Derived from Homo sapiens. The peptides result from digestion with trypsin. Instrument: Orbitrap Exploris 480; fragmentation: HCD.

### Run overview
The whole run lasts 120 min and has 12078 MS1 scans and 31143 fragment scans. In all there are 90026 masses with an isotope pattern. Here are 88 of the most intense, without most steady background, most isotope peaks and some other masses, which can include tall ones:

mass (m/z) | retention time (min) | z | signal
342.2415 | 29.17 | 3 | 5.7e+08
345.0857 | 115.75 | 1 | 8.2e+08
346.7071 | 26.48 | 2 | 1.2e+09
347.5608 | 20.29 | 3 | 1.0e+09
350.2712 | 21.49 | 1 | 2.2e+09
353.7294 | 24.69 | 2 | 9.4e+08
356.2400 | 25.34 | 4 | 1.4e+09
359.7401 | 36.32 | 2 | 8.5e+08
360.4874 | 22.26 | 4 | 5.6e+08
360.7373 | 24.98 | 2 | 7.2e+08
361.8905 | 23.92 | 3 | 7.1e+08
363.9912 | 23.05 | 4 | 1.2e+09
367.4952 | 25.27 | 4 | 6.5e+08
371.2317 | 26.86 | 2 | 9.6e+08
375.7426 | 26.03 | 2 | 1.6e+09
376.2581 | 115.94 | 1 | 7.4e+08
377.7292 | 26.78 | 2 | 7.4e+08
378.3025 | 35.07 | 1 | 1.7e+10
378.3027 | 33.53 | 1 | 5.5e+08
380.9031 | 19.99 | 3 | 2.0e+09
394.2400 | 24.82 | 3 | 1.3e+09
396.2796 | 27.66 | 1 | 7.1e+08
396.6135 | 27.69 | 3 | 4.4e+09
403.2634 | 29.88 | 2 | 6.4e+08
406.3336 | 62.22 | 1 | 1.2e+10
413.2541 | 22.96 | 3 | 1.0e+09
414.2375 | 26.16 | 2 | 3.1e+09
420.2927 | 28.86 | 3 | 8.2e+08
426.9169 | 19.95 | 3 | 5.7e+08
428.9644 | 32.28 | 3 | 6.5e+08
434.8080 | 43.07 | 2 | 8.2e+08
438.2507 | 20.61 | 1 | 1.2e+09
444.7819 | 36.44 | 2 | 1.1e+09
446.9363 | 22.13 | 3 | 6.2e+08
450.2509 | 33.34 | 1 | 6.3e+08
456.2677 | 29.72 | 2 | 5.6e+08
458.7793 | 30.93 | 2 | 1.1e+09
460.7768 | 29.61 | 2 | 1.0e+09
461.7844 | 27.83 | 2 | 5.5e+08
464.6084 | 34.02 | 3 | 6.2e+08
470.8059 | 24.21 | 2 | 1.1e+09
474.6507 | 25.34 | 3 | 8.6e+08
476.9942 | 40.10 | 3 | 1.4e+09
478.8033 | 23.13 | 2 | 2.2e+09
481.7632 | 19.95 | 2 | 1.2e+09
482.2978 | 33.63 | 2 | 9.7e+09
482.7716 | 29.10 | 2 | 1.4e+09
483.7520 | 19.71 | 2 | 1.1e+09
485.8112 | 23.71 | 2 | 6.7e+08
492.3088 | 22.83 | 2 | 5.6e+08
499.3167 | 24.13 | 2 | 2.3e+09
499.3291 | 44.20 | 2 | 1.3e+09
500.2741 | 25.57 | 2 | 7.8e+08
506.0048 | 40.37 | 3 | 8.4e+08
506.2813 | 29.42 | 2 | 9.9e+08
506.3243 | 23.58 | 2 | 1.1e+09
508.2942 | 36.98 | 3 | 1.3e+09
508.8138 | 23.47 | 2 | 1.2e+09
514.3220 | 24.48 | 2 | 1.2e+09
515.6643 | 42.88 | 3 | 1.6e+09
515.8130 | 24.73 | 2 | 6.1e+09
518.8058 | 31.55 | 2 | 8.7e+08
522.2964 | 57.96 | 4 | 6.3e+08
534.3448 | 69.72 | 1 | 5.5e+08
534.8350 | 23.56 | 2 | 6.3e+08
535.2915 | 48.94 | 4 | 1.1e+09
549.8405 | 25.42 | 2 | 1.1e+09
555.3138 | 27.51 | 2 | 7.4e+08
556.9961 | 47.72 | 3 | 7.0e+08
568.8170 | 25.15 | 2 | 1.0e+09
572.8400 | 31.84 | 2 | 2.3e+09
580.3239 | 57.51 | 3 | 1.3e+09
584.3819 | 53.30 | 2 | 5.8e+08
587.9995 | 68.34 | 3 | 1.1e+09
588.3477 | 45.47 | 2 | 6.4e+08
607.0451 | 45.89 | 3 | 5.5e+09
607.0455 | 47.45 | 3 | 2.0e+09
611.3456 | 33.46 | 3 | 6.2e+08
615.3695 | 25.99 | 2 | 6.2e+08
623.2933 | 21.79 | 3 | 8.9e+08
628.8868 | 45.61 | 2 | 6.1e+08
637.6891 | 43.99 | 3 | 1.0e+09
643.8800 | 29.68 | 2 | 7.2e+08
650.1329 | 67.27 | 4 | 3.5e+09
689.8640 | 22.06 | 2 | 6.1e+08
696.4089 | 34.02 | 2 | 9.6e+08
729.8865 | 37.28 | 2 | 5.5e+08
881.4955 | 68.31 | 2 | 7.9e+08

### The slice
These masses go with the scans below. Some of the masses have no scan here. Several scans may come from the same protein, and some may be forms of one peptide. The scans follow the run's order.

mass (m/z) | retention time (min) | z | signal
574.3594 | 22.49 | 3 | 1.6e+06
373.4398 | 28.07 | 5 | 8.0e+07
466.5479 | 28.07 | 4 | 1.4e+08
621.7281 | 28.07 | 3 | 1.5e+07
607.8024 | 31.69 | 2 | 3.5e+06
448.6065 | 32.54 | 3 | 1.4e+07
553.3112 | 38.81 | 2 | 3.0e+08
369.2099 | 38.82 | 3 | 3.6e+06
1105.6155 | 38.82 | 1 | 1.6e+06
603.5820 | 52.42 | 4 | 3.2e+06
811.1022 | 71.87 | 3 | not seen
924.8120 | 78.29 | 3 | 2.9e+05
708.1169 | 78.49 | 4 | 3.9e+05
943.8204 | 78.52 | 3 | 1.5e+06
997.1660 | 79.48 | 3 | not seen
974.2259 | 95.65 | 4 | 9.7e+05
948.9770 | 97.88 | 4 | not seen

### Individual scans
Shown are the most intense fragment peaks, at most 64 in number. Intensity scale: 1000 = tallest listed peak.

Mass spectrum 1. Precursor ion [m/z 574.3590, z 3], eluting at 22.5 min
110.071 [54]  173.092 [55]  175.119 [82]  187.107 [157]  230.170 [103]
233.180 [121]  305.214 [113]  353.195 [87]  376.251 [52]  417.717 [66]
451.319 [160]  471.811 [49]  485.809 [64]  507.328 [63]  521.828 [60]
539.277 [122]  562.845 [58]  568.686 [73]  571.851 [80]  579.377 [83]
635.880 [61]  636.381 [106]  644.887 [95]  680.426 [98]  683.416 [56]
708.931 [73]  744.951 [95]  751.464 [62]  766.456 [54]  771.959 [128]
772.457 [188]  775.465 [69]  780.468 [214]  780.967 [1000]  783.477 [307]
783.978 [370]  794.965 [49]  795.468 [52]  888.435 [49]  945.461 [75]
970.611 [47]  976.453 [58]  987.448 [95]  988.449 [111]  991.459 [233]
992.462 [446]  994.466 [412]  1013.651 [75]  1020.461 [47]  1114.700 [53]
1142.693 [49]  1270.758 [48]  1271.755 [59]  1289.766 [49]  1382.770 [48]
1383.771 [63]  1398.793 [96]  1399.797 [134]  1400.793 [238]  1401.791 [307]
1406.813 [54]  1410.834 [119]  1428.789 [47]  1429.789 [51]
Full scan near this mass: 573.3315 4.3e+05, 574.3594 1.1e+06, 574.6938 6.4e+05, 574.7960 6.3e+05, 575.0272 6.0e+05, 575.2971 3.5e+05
Fragment ions: 305.21 = intact tag | 451.32 = y1 | 485.81 = b7(2+) | 562.85 = b9-H2O(2+) | 568.69 = prec-NH3(3+) | 571.85 = b9(2+) | 579.38 = y2 | 635.88 = b10(2+) | 680.43 = y3 | 751.46 = y4 | 970.61 = b7 | 1114.70 = a9 | 1142.69 = b9 | 1270.76 = b10 | 1271.76 = b10 M+1
Sequence: ARPAK[TMTpro]AAATQK[TMTpro]
Certainty: 45%

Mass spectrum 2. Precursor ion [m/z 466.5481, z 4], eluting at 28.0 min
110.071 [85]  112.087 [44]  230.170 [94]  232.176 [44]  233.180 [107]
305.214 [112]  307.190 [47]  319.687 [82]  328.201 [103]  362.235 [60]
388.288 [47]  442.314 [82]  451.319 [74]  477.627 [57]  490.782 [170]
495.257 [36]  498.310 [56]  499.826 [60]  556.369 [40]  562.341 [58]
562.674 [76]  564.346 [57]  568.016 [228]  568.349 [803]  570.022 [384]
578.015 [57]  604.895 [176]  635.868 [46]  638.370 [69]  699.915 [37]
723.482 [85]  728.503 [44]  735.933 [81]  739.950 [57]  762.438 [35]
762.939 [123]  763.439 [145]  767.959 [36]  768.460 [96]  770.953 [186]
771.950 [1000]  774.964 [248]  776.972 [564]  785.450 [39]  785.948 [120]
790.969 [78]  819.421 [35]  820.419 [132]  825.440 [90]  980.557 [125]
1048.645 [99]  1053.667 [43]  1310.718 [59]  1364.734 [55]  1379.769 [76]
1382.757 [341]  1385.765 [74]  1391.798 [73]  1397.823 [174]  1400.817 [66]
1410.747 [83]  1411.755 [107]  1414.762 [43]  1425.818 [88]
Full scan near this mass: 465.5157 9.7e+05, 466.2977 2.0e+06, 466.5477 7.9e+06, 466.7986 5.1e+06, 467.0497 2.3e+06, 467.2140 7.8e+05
Fragment ions: 110.07 = imm. H | 112.09 = imm. R-NH3 | 305.21 = intact tag | 319.69 = b3-NH3(2+) | 328.20 = b3(2+) | 362.24 = b1 | 442.31 = y2(2+) | 451.32 = y1 | 490.78 = b6(2+) | 499.83 = y3(2+) | 556.37 = y4(2+) | 604.90 = y5(2+) | 638.37 = b3-NH3 | 980.56 = b6
Sequence: [TMTpro]-GHRPLDK[TMTpro]K[TMTpro]
Certainty: 90%

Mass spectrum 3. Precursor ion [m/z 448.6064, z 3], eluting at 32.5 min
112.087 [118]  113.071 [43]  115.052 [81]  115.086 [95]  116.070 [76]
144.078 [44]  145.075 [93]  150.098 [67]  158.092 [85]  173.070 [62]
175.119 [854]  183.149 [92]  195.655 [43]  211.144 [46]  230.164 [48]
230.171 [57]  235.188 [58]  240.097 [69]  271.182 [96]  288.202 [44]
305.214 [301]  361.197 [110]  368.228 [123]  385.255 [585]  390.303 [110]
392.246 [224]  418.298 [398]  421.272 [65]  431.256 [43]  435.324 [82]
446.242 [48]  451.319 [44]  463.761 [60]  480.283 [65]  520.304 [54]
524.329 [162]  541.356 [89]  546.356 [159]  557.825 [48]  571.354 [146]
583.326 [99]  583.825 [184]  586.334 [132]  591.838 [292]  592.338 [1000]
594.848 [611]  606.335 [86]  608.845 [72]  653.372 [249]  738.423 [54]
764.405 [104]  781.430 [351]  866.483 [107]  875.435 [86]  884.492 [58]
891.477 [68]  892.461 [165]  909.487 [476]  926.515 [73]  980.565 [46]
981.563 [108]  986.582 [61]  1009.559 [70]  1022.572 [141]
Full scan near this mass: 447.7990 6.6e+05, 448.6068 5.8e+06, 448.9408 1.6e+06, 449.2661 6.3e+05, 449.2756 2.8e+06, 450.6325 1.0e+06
Fragment ions: 112.09 = imm. R-NH3 | 158.09 = y1-NH3 | 175.12 = y1 | 183.15 = int(PI-CO) | 211.14 = int(PI) | 271.18 = y4(2+) | 288.20 = y2 | 305.21 = intact tag | 368.23 = y3-NH3 | 385.26 = y3 | 390.30 = a1 | 418.30 = b1 | 463.76 = y7(2+) | 480.28 = b5(2+) | 524.33 = y4-NH3 | 541.36 = y4 | 546.36 = b2 | 653.37 = y5-NH3 | 781.43 = y6-NH3 | 909.49 = y7-NH3 | 926.52 = y7
Sequence: [TMTpro]-LQQERPIR
Certainty: 99%

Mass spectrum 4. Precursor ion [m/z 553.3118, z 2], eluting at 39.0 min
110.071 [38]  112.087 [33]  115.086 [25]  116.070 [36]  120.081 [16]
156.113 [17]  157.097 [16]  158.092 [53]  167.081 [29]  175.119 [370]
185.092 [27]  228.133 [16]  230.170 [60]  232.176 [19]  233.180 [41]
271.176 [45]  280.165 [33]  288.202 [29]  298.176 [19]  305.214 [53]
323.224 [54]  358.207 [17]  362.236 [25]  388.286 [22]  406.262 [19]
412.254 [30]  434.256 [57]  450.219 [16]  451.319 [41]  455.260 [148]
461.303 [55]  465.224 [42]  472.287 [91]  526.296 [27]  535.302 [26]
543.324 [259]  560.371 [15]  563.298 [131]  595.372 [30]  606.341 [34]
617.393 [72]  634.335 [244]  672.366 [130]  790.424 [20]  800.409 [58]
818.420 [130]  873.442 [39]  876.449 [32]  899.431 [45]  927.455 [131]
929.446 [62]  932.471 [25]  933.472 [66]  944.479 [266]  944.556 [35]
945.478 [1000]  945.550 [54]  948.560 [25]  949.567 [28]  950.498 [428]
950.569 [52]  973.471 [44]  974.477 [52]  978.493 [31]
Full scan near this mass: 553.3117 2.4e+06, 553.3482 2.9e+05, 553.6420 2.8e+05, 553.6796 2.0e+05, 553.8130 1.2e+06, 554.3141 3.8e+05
Fragment ions: 112.09 = imm. R-NH3 | 158.09 = y1-NH3 | 175.12 = y1 | 228.13 = y4-NH3(2+) | 271.18 = y2-NH3 | 280.17 = int(PSL-H2O) | 288.20 = y2 | 298.18 = int(PSL) | 305.21 = intact tag | 358.21 = y3-NH3 | 406.26 = a1 | 434.26 = b1 | 455.26 = y4-NH3 | 472.29 = y4 | 526.30 = y5-NH3 | 535.30 = a2 | 543.32 = y5 | 563.30 = b2 | 606.34 = a3 | 634.34 = b3 | 672.37 = y6 | 790.42 = a5 | 800.41 = b5-H2O | 818.42 = b5
Sequence: [TMTpro]-EEAPSLR
Certainty: 98%

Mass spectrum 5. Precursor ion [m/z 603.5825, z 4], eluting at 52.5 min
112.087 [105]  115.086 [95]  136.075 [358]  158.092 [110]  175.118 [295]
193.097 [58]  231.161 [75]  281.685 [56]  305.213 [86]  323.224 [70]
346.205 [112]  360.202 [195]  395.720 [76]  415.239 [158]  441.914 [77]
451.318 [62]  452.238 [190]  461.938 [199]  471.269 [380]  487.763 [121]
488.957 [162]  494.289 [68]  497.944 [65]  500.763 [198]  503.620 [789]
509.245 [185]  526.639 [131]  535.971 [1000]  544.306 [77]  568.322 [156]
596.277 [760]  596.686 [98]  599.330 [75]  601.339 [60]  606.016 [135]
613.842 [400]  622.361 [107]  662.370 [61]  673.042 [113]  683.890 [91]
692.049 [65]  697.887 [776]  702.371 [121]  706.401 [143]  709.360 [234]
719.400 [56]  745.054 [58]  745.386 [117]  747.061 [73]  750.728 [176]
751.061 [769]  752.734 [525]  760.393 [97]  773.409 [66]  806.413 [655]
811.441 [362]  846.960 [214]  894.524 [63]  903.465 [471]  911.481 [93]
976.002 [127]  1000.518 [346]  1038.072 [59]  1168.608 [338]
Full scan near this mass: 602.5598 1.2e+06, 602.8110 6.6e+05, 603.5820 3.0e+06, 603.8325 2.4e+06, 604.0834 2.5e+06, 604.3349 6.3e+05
Fragment ions: 112.09 = imm. R-NH3 | 136.08 = imm. Y | 158.09 = y1-NH3 | 175.12 = y1 | 231.16 = b1(2+) | 305.21 = intact tag | 360.20 = b3(2+) | 395.72 = b4(2+) | 415.24 = b8(3+) | 452.24 = y9(2+) | 471.27 = b10(3+) | 487.76 = b6(2+) | 500.76 = y10(2+) | 503.62 = b11(3+) | 509.25 = y5 | 535.97 = b12(3+) | 544.31 = b7(2+) | 568.32 = b13(3+) | 596.28 = y6 | 599.33 = prec-NH3(4+) | 606.02 = b14(3+) | 613.84 = b8-NH3(2+) | 622.36 = b8(2+) | 662.37 = b9-NH3(2+) | 673.04 = b17(3+) | 692.05 = b18(3+) | 697.89 = b10-NH3(2+) | 702.37 = b3-NH3 | 706.40 = b10(2+) | 709.36 = y7 | 719.40 = b3 | 773.41 = b4-NH3 | 806.41 = y8 | 811.44 = y16(2+) | 846.96 = y17(2+) | 903.47 = y9 | 911.48 = y18(2+) | 976.00 = y19(2+) | 1000.52 = y10 | 1168.61 = y12
Sequence: [TMTpro]-REEAPSLRPAPPPISGGGYR
Certainty: 99%

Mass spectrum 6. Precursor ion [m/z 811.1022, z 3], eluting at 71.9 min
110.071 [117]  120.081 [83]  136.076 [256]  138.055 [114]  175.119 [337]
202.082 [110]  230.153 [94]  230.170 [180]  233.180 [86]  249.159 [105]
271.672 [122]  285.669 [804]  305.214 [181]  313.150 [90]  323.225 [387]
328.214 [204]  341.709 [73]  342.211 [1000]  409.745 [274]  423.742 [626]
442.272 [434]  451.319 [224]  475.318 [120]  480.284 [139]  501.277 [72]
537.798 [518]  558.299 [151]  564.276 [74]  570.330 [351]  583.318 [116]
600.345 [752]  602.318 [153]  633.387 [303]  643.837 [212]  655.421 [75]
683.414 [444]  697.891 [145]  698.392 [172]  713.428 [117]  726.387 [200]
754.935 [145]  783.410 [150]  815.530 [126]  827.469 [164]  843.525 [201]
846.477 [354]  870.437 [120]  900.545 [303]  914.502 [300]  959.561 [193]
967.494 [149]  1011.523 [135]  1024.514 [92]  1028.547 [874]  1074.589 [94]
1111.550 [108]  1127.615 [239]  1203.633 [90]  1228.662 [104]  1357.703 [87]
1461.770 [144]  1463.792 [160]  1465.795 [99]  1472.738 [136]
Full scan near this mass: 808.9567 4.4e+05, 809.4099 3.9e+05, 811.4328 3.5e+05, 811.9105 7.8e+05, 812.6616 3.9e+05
Fragment ions: 110.07 = imm. H | 136.08 = imm. Y | 175.12 = y1 | 202.08 = int(NS) | 285.67 = b2(2+) | 305.21 = intact tag | 313.15 = int(PTN) | 342.21 = b3(2+) | 423.74 = b4(2+) | 442.27 = b1 | 480.28 = b5(2+) | 537.80 = b6(2+) | 570.33 = b2 | 583.32 = y5-NH3 | 600.35 = y5 | 602.32 = b7(2+) | 643.84 = b8-H2O(2+) | 655.42 = a3 | 683.41 = b3 | 713.43 = y6 | 827.47 = y7 | 846.48 = b4 | 914.50 = y8 | 959.56 = b5 | 1011.52 = y9-NH3 | 1028.55 = y9 | 1074.59 = b6 | 1127.62 = y10 | 1203.63 = b7 | 1228.66 = y11 | 1357.70 = y12 | 1472.74 = y13
Sequence: [TMTpro]-HQLYIDETVNSNIPTNLR
Certainty: 99%

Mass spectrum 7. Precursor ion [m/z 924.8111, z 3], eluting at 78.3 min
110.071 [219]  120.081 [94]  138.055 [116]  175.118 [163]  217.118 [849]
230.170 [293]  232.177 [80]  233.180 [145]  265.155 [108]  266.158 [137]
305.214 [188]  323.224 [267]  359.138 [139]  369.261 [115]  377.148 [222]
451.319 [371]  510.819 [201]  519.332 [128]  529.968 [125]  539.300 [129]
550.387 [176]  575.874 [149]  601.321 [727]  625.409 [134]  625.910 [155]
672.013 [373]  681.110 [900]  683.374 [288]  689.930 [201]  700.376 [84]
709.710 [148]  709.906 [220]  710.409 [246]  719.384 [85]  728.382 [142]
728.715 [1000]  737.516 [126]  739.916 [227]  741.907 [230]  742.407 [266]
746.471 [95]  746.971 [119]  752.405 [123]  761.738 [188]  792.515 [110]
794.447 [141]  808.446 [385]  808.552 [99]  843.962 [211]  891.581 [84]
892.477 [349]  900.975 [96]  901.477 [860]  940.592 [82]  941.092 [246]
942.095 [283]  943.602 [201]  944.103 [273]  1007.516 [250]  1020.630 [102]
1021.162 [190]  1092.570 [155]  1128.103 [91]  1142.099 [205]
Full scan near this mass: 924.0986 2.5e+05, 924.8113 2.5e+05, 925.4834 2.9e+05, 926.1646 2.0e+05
Fragment ions: 110.07 = imm. H | 217.12 = y2 | 305.21 = intact tag | 359.14 = y3-H2O | 369.26 = b1(2+) | 377.15 = y3 | 510.82 = b4(2+) | 683.37 = b8(2+) | 737.52 = b1 | 739.92 = b9(2+) | 808.45 = b10(2+) | 808.55 = b2 | 843.96 = b11(2+) | 892.48 = b12-H2O(2+) | 901.48 = b12(2+) | 1007.52 = b14(2+) | 1020.63 = b4 | 1092.57 = b16(2+) | 1142.10 = b17(2+)
Sequence: [TMTpro]-K[TMTpro]APDAGGC[Carbamidomethyl]LHADPDLGVLC[Carbamidomethyl]PT
Certainty: 99%

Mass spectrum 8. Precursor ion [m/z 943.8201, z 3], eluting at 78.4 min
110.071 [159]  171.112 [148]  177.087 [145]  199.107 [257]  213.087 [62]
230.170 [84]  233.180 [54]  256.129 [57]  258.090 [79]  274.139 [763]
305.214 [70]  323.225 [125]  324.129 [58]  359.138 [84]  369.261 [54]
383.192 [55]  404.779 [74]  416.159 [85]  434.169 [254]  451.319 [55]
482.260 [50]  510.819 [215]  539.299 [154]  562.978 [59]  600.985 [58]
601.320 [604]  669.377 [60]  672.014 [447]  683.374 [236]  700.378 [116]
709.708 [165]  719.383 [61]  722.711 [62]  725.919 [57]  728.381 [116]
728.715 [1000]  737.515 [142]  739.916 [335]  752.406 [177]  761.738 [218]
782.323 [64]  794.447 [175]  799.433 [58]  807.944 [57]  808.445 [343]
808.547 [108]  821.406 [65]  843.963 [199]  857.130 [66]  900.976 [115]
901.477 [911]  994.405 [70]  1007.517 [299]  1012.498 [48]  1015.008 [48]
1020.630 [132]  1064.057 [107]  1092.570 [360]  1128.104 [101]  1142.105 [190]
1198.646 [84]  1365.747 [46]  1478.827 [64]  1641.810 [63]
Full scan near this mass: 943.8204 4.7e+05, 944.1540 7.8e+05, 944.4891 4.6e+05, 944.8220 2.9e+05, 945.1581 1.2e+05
Compared with scan 7, this peptide measures about 57.03 Da heavier. The peaks in common include scan 7's b8(2+), b9(2+), b10(2+), b11(2+), b12(2+), b14(2+), b16(2+) and b17(2+). Shifted by that mass: that scan's y2 to 274.14 (y3 here), y3 to 434.17 (y4 here).
Fragment ions: 110.07 = imm. H | 171.11 = int(LG) | 177.09 = y2 | 199.11 = int(PT) | 213.09 = int(PD) | 256.13 = y3-H2O | 258.09 = int(C[Carbamidomethyl]P) | 274.14 = y3 | 305.21 = intact tag | 324.13 = int(HAD) | 359.14 = int(C[Carbamidomethyl]PT) | 369.26 = b1(2+) | 383.19 = int(PDLG) | 404.78 = b2(2+) | 416.16 = y4-H2O | 434.17 = y4 | 482.26 = int(PDLGV) | 510.82 = b4(2+) | 683.37 = b8(2+) | 737.52 = b1 | 739.92 = b9(2+) | 799.43 = b10-H2O(2+) | 808.45 = b10(2+) | 808.55 = b2 | 843.96 = b11(2+) | 901.48 = b12(2+) | 1007.52 = b14(2+) | 1020.63 = b4 | 1064.06 = b15(2+) | 1092.57 = b16(2+) | 1142.11 = b17(2+) | 1198.65 = b18(2+) | 1365.75 = b8 | 1478.83 = b9
Sequence: [TMTpro]-K[TMTpro]APDAGGC[Carbamidomethyl]LHADPDLGVLC[Carbamidomethyl]PTG
Certainty: 99%

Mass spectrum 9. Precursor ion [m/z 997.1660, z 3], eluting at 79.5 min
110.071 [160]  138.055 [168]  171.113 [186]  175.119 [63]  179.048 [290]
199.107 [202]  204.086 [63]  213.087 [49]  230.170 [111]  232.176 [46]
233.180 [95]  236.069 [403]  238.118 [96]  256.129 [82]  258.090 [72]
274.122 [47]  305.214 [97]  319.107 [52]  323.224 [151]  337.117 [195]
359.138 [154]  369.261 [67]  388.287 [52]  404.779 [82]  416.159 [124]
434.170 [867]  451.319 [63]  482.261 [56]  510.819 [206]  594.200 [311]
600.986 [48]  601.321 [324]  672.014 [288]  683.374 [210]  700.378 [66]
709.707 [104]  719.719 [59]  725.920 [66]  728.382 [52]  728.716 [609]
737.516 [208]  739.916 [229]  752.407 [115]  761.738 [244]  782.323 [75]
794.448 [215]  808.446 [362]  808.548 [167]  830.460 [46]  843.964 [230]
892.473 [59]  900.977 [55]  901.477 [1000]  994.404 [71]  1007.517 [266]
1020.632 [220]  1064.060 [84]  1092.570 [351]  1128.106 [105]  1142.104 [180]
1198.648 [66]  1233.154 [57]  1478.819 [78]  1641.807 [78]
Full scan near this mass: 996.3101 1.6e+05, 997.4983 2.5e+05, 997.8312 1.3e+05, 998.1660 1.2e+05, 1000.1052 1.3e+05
Compared with scan 8, this peptide measures about 160.04 Da heavier. Shared peaks include scan 8's b10(2+), b11(2+), b12(2+), b14(2+), b15(2+), b16(2+), b17(2+) and b18(2+). Shifted by that mass: scan 8's y2 to 337.12 (y3 here), y3 to 434.17 (y4 here), y4 to 594.20 (y5 here).
Fragment ions: 110.07 = imm. H | 171.11 = int(LG) | 179.05 = y1 | 199.11 = int(PT) | 213.09 = int(PD) | 236.07 = y2 | 238.12 = int(PTG-H2O) | 256.13 = int(PTG) | 258.09 = int(C[Carbamidomethyl]P) | 274.12 = int(C[Carbamidomethyl]L) | 305.21 = intact tag | 319.11 = y3-H2O | 337.12 = y3 | 359.14 = int(C[Carbamidomethyl]PT) | 369.26 = b1(2+) | 404.78 = b2(2+) | 416.16 = y4-H2O | 434.17 = y4 | 482.26 = int(PDLGV) | 510.82 = b4(2+) | 594.20 = y5 | 683.37 = b8(2+) | 737.52 = b1 | 739.92 = b9(2+) | 808.45 = b10(2+) | 808.55 = b2 | 843.96 = b11(2+) | 892.47 = b12-H2O(2+) | 901.48 = b12(2+) | 1007.52 = b14(2+) | 1020.63 = b4 | 1064.06 = b15(2+) | 1092.57 = b16(2+) | 1142.10 = b17(2+) | 1198.65 = b18(2+) | 1478.82 = b9
Sequence: [TMTpro]-K[TMTpro]APDAGGC[Carbamidomethyl]LHADPDLGVLC[Carbamidomethyl]PTGC[Carbamidomethyl]
Certainty: 99%

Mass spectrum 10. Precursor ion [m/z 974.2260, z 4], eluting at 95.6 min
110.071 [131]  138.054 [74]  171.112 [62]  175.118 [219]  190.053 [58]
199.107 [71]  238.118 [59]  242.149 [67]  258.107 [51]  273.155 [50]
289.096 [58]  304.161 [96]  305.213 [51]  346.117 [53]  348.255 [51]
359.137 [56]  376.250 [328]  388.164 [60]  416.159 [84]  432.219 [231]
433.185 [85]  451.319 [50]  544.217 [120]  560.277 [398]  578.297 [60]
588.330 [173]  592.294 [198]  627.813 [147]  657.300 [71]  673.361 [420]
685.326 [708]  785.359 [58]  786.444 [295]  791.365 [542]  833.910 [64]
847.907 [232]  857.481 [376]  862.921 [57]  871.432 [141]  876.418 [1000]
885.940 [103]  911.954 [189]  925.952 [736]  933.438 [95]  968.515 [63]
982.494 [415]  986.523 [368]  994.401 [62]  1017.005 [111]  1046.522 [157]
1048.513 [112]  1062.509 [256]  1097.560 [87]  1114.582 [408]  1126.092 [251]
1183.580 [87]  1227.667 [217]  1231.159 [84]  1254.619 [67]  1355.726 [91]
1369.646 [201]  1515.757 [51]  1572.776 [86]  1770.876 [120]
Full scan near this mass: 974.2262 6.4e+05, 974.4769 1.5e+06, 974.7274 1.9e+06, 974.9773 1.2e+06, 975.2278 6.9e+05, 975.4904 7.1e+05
Fragment ions: 110.07 = imm. H | 171.11 = int(LG) | 175.12 = y1 | 199.11 = int(PT) | 242.15 = int(QL) | 258.11 = int(QE) | 289.10 = int(C[Carbamidomethyl]Q) | 304.16 = y2 | 305.21 = intact tag | 346.12 = int(GC[Carbamidomethyl]Q) | 348.26 = a1 | 359.14 = int(C[Carbamidomethyl]PT) | 376.25 = b1 | 388.16 = int(GGC[Carbamidomethyl]L) | 416.16 = int(C[Carbamidomethyl]PTG) | 432.22 = y3 | 544.22 = int(PTGC[Carbamidomethyl]Q) | 560.28 = y4 | 588.33 = b3 | 592.29 = b9(2+) | 627.81 = b10(2+) | 657.30 = int(PTGC[Carbamidomethyl]QL) | 673.36 = y5 | 685.33 = b11(2+) | 786.44 = y6 | 791.37 = b13(2+) | 847.91 = b14(2+) | 857.48 = y7 | 876.42 = b15(2+) | 885.94 = y15(2+) | 925.95 = b16(2+) | 933.44 = b7 | 968.52 = y8-H2O | 982.49 = b17(2+) | 986.52 = y8 | 1046.52 = b8 | 1062.51 = b18(2+) | 1097.56 = y9-NH3 | 1114.58 = y9 | 1183.58 = b9 | 1227.67 = y10 | 1254.62 = b10 | 1355.73 = y11 | 1369.65 = b11 | 1515.76 = y12 | 1572.78 = y13 | 1770.88 = y15
Sequence: [TMTpro]-APDAGGC[Carbamidomethyl]LHADPDLGVLC[Carbamidomethyl]PTGC[Carbamidomethyl]QLQEALLQQER
Certainty: 99%

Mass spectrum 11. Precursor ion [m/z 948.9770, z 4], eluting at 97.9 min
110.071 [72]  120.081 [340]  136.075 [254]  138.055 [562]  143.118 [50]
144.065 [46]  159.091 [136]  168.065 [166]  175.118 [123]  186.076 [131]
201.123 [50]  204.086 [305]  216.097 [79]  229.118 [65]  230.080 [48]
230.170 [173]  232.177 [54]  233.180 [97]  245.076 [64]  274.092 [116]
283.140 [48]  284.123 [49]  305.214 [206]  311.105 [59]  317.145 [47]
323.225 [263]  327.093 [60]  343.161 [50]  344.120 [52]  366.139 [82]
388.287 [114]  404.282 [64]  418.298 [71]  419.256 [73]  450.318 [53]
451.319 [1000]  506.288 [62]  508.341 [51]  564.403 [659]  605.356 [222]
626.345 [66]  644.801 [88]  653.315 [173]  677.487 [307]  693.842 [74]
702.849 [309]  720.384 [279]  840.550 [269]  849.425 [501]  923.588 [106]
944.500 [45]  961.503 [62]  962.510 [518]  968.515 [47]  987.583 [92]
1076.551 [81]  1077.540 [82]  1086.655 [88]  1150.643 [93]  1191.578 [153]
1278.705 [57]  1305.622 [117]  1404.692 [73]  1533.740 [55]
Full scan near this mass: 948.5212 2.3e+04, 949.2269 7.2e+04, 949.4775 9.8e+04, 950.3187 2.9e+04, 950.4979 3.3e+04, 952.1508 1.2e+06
Fragment ions: 120.08 = imm. F | 136.08 = imm. Y | 201.12 = int(VE-CO) | 216.10 = int(SQ) | 229.12 = int(VE) | 245.08 = int(DE) | 305.21 = intact tag | 311.11 = int(YM[Oxidation]) | 317.15 = int(SQT) | 343.16 = int(LNN[Deamidated]) | 344.12 = int(NN[Deamidated]N) | 419.26 = b1 | 451.32 = y1 | 506.29 = b2 | 564.40 = y2 | 605.36 = b3 | 677.49 = y3 | 720.38 = b4 | 840.55 = y4 | 849.43 = b5 | 923.59 = y5-CH4SO | 944.50 = b6-H2O | 962.51 = b6 | 987.58 = y5 | 1076.55 = b7 | 1086.66 = y6-CH4SO | 1150.64 = y6 | 1191.58 = b8 | 1278.71 = y7 | 1305.62 = b9 | 1404.69 = b10 | 1533.74 = b11
Sequence: [TMTpro]-NSVDELNN[Deamidated]NVEAVSQTSSSSFQYM[Oxidation]YLLK[TMTpro]
Certainty: 60%
Close rivals: [TMTpro]-NSVDELN[Deamidated]NNVEAVSQTSSSSFQYM[Oxidation]YLLK[TMTpro] [35%]
These differ only in where the modification sits.

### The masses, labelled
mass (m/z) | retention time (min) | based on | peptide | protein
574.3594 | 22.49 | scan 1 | ARPAK[TMTpro]AAATQK[TMTpro] (only a guess) | FGB, if the peptide is right
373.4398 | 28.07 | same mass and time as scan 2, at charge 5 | [TMTpro]-GHRPLDK[TMTpro]K[TMTpro] | FGB
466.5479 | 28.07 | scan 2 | [TMTpro]-GHRPLDK[TMTpro]K[TMTpro] | FGB
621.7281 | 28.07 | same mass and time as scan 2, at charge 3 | [TMTpro]-GHRPLDK[TMTpro]K[TMTpro] | FGB
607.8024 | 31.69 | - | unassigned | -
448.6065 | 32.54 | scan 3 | [TMTpro]-LQQERPIR | FGB
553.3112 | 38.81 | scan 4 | [TMTpro]-EEAPSLR | FGB
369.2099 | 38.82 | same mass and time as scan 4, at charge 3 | [TMTpro]-EEAPSLR | FGB
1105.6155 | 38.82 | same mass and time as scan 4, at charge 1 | [TMTpro]-EEAPSLR | FGB
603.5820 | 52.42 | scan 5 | [TMTpro]-REEAPSLRPAPPPISGGGYR | FGB
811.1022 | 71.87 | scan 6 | [TMTpro]-HQLYIDETVNSNIPTNLR | FGB
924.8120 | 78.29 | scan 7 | [TMTpro]-K[TMTpro]APDAGGC[Carbamidomethyl]LHADPDLGVLC[Carbamidomethyl]PT | FGB
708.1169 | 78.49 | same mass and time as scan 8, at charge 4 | [TMTpro]-K[TMTpro]APDAGGC[Carbamidomethyl]LHADPDLGVLC[Carbamidomethyl]PTG | FGB
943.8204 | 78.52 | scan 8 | [TMTpro]-K[TMTpro]APDAGGC[Carbamidomethyl]LHADPDLGVLC[Carbamidomethyl]PTG | FGB
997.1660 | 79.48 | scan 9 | [TMTpro]-K[TMTpro]APDAGGC[Carbamidomethyl]LHADPDLGVLC[Carbamidomethyl]PTGC[Carbamidomethyl] | FGB
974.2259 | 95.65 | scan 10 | [TMTpro]-APDAGGC[Carbamidomethyl]LHADPDLGVLC[Carbamidomethyl]PTGC[Carbamidomethyl]QLQEALLQQER | FGB
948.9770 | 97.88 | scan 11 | [TMTpro]-NSVDELNN[Deamidated]NVEAVSQTSSSSFQYM[Oxidation]YLLK[TMTpro] (site uncertain) | FGB

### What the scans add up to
- Scans 2, 3, 4, 5, 6, 7, 8, 9, 10 and 11: 10 peptides of Fibrinogen beta chain (FGB, P02675). These scans cover residues 45-72, 88-152 and 179-196 of its 491 residues. Scan 1 may belong here too.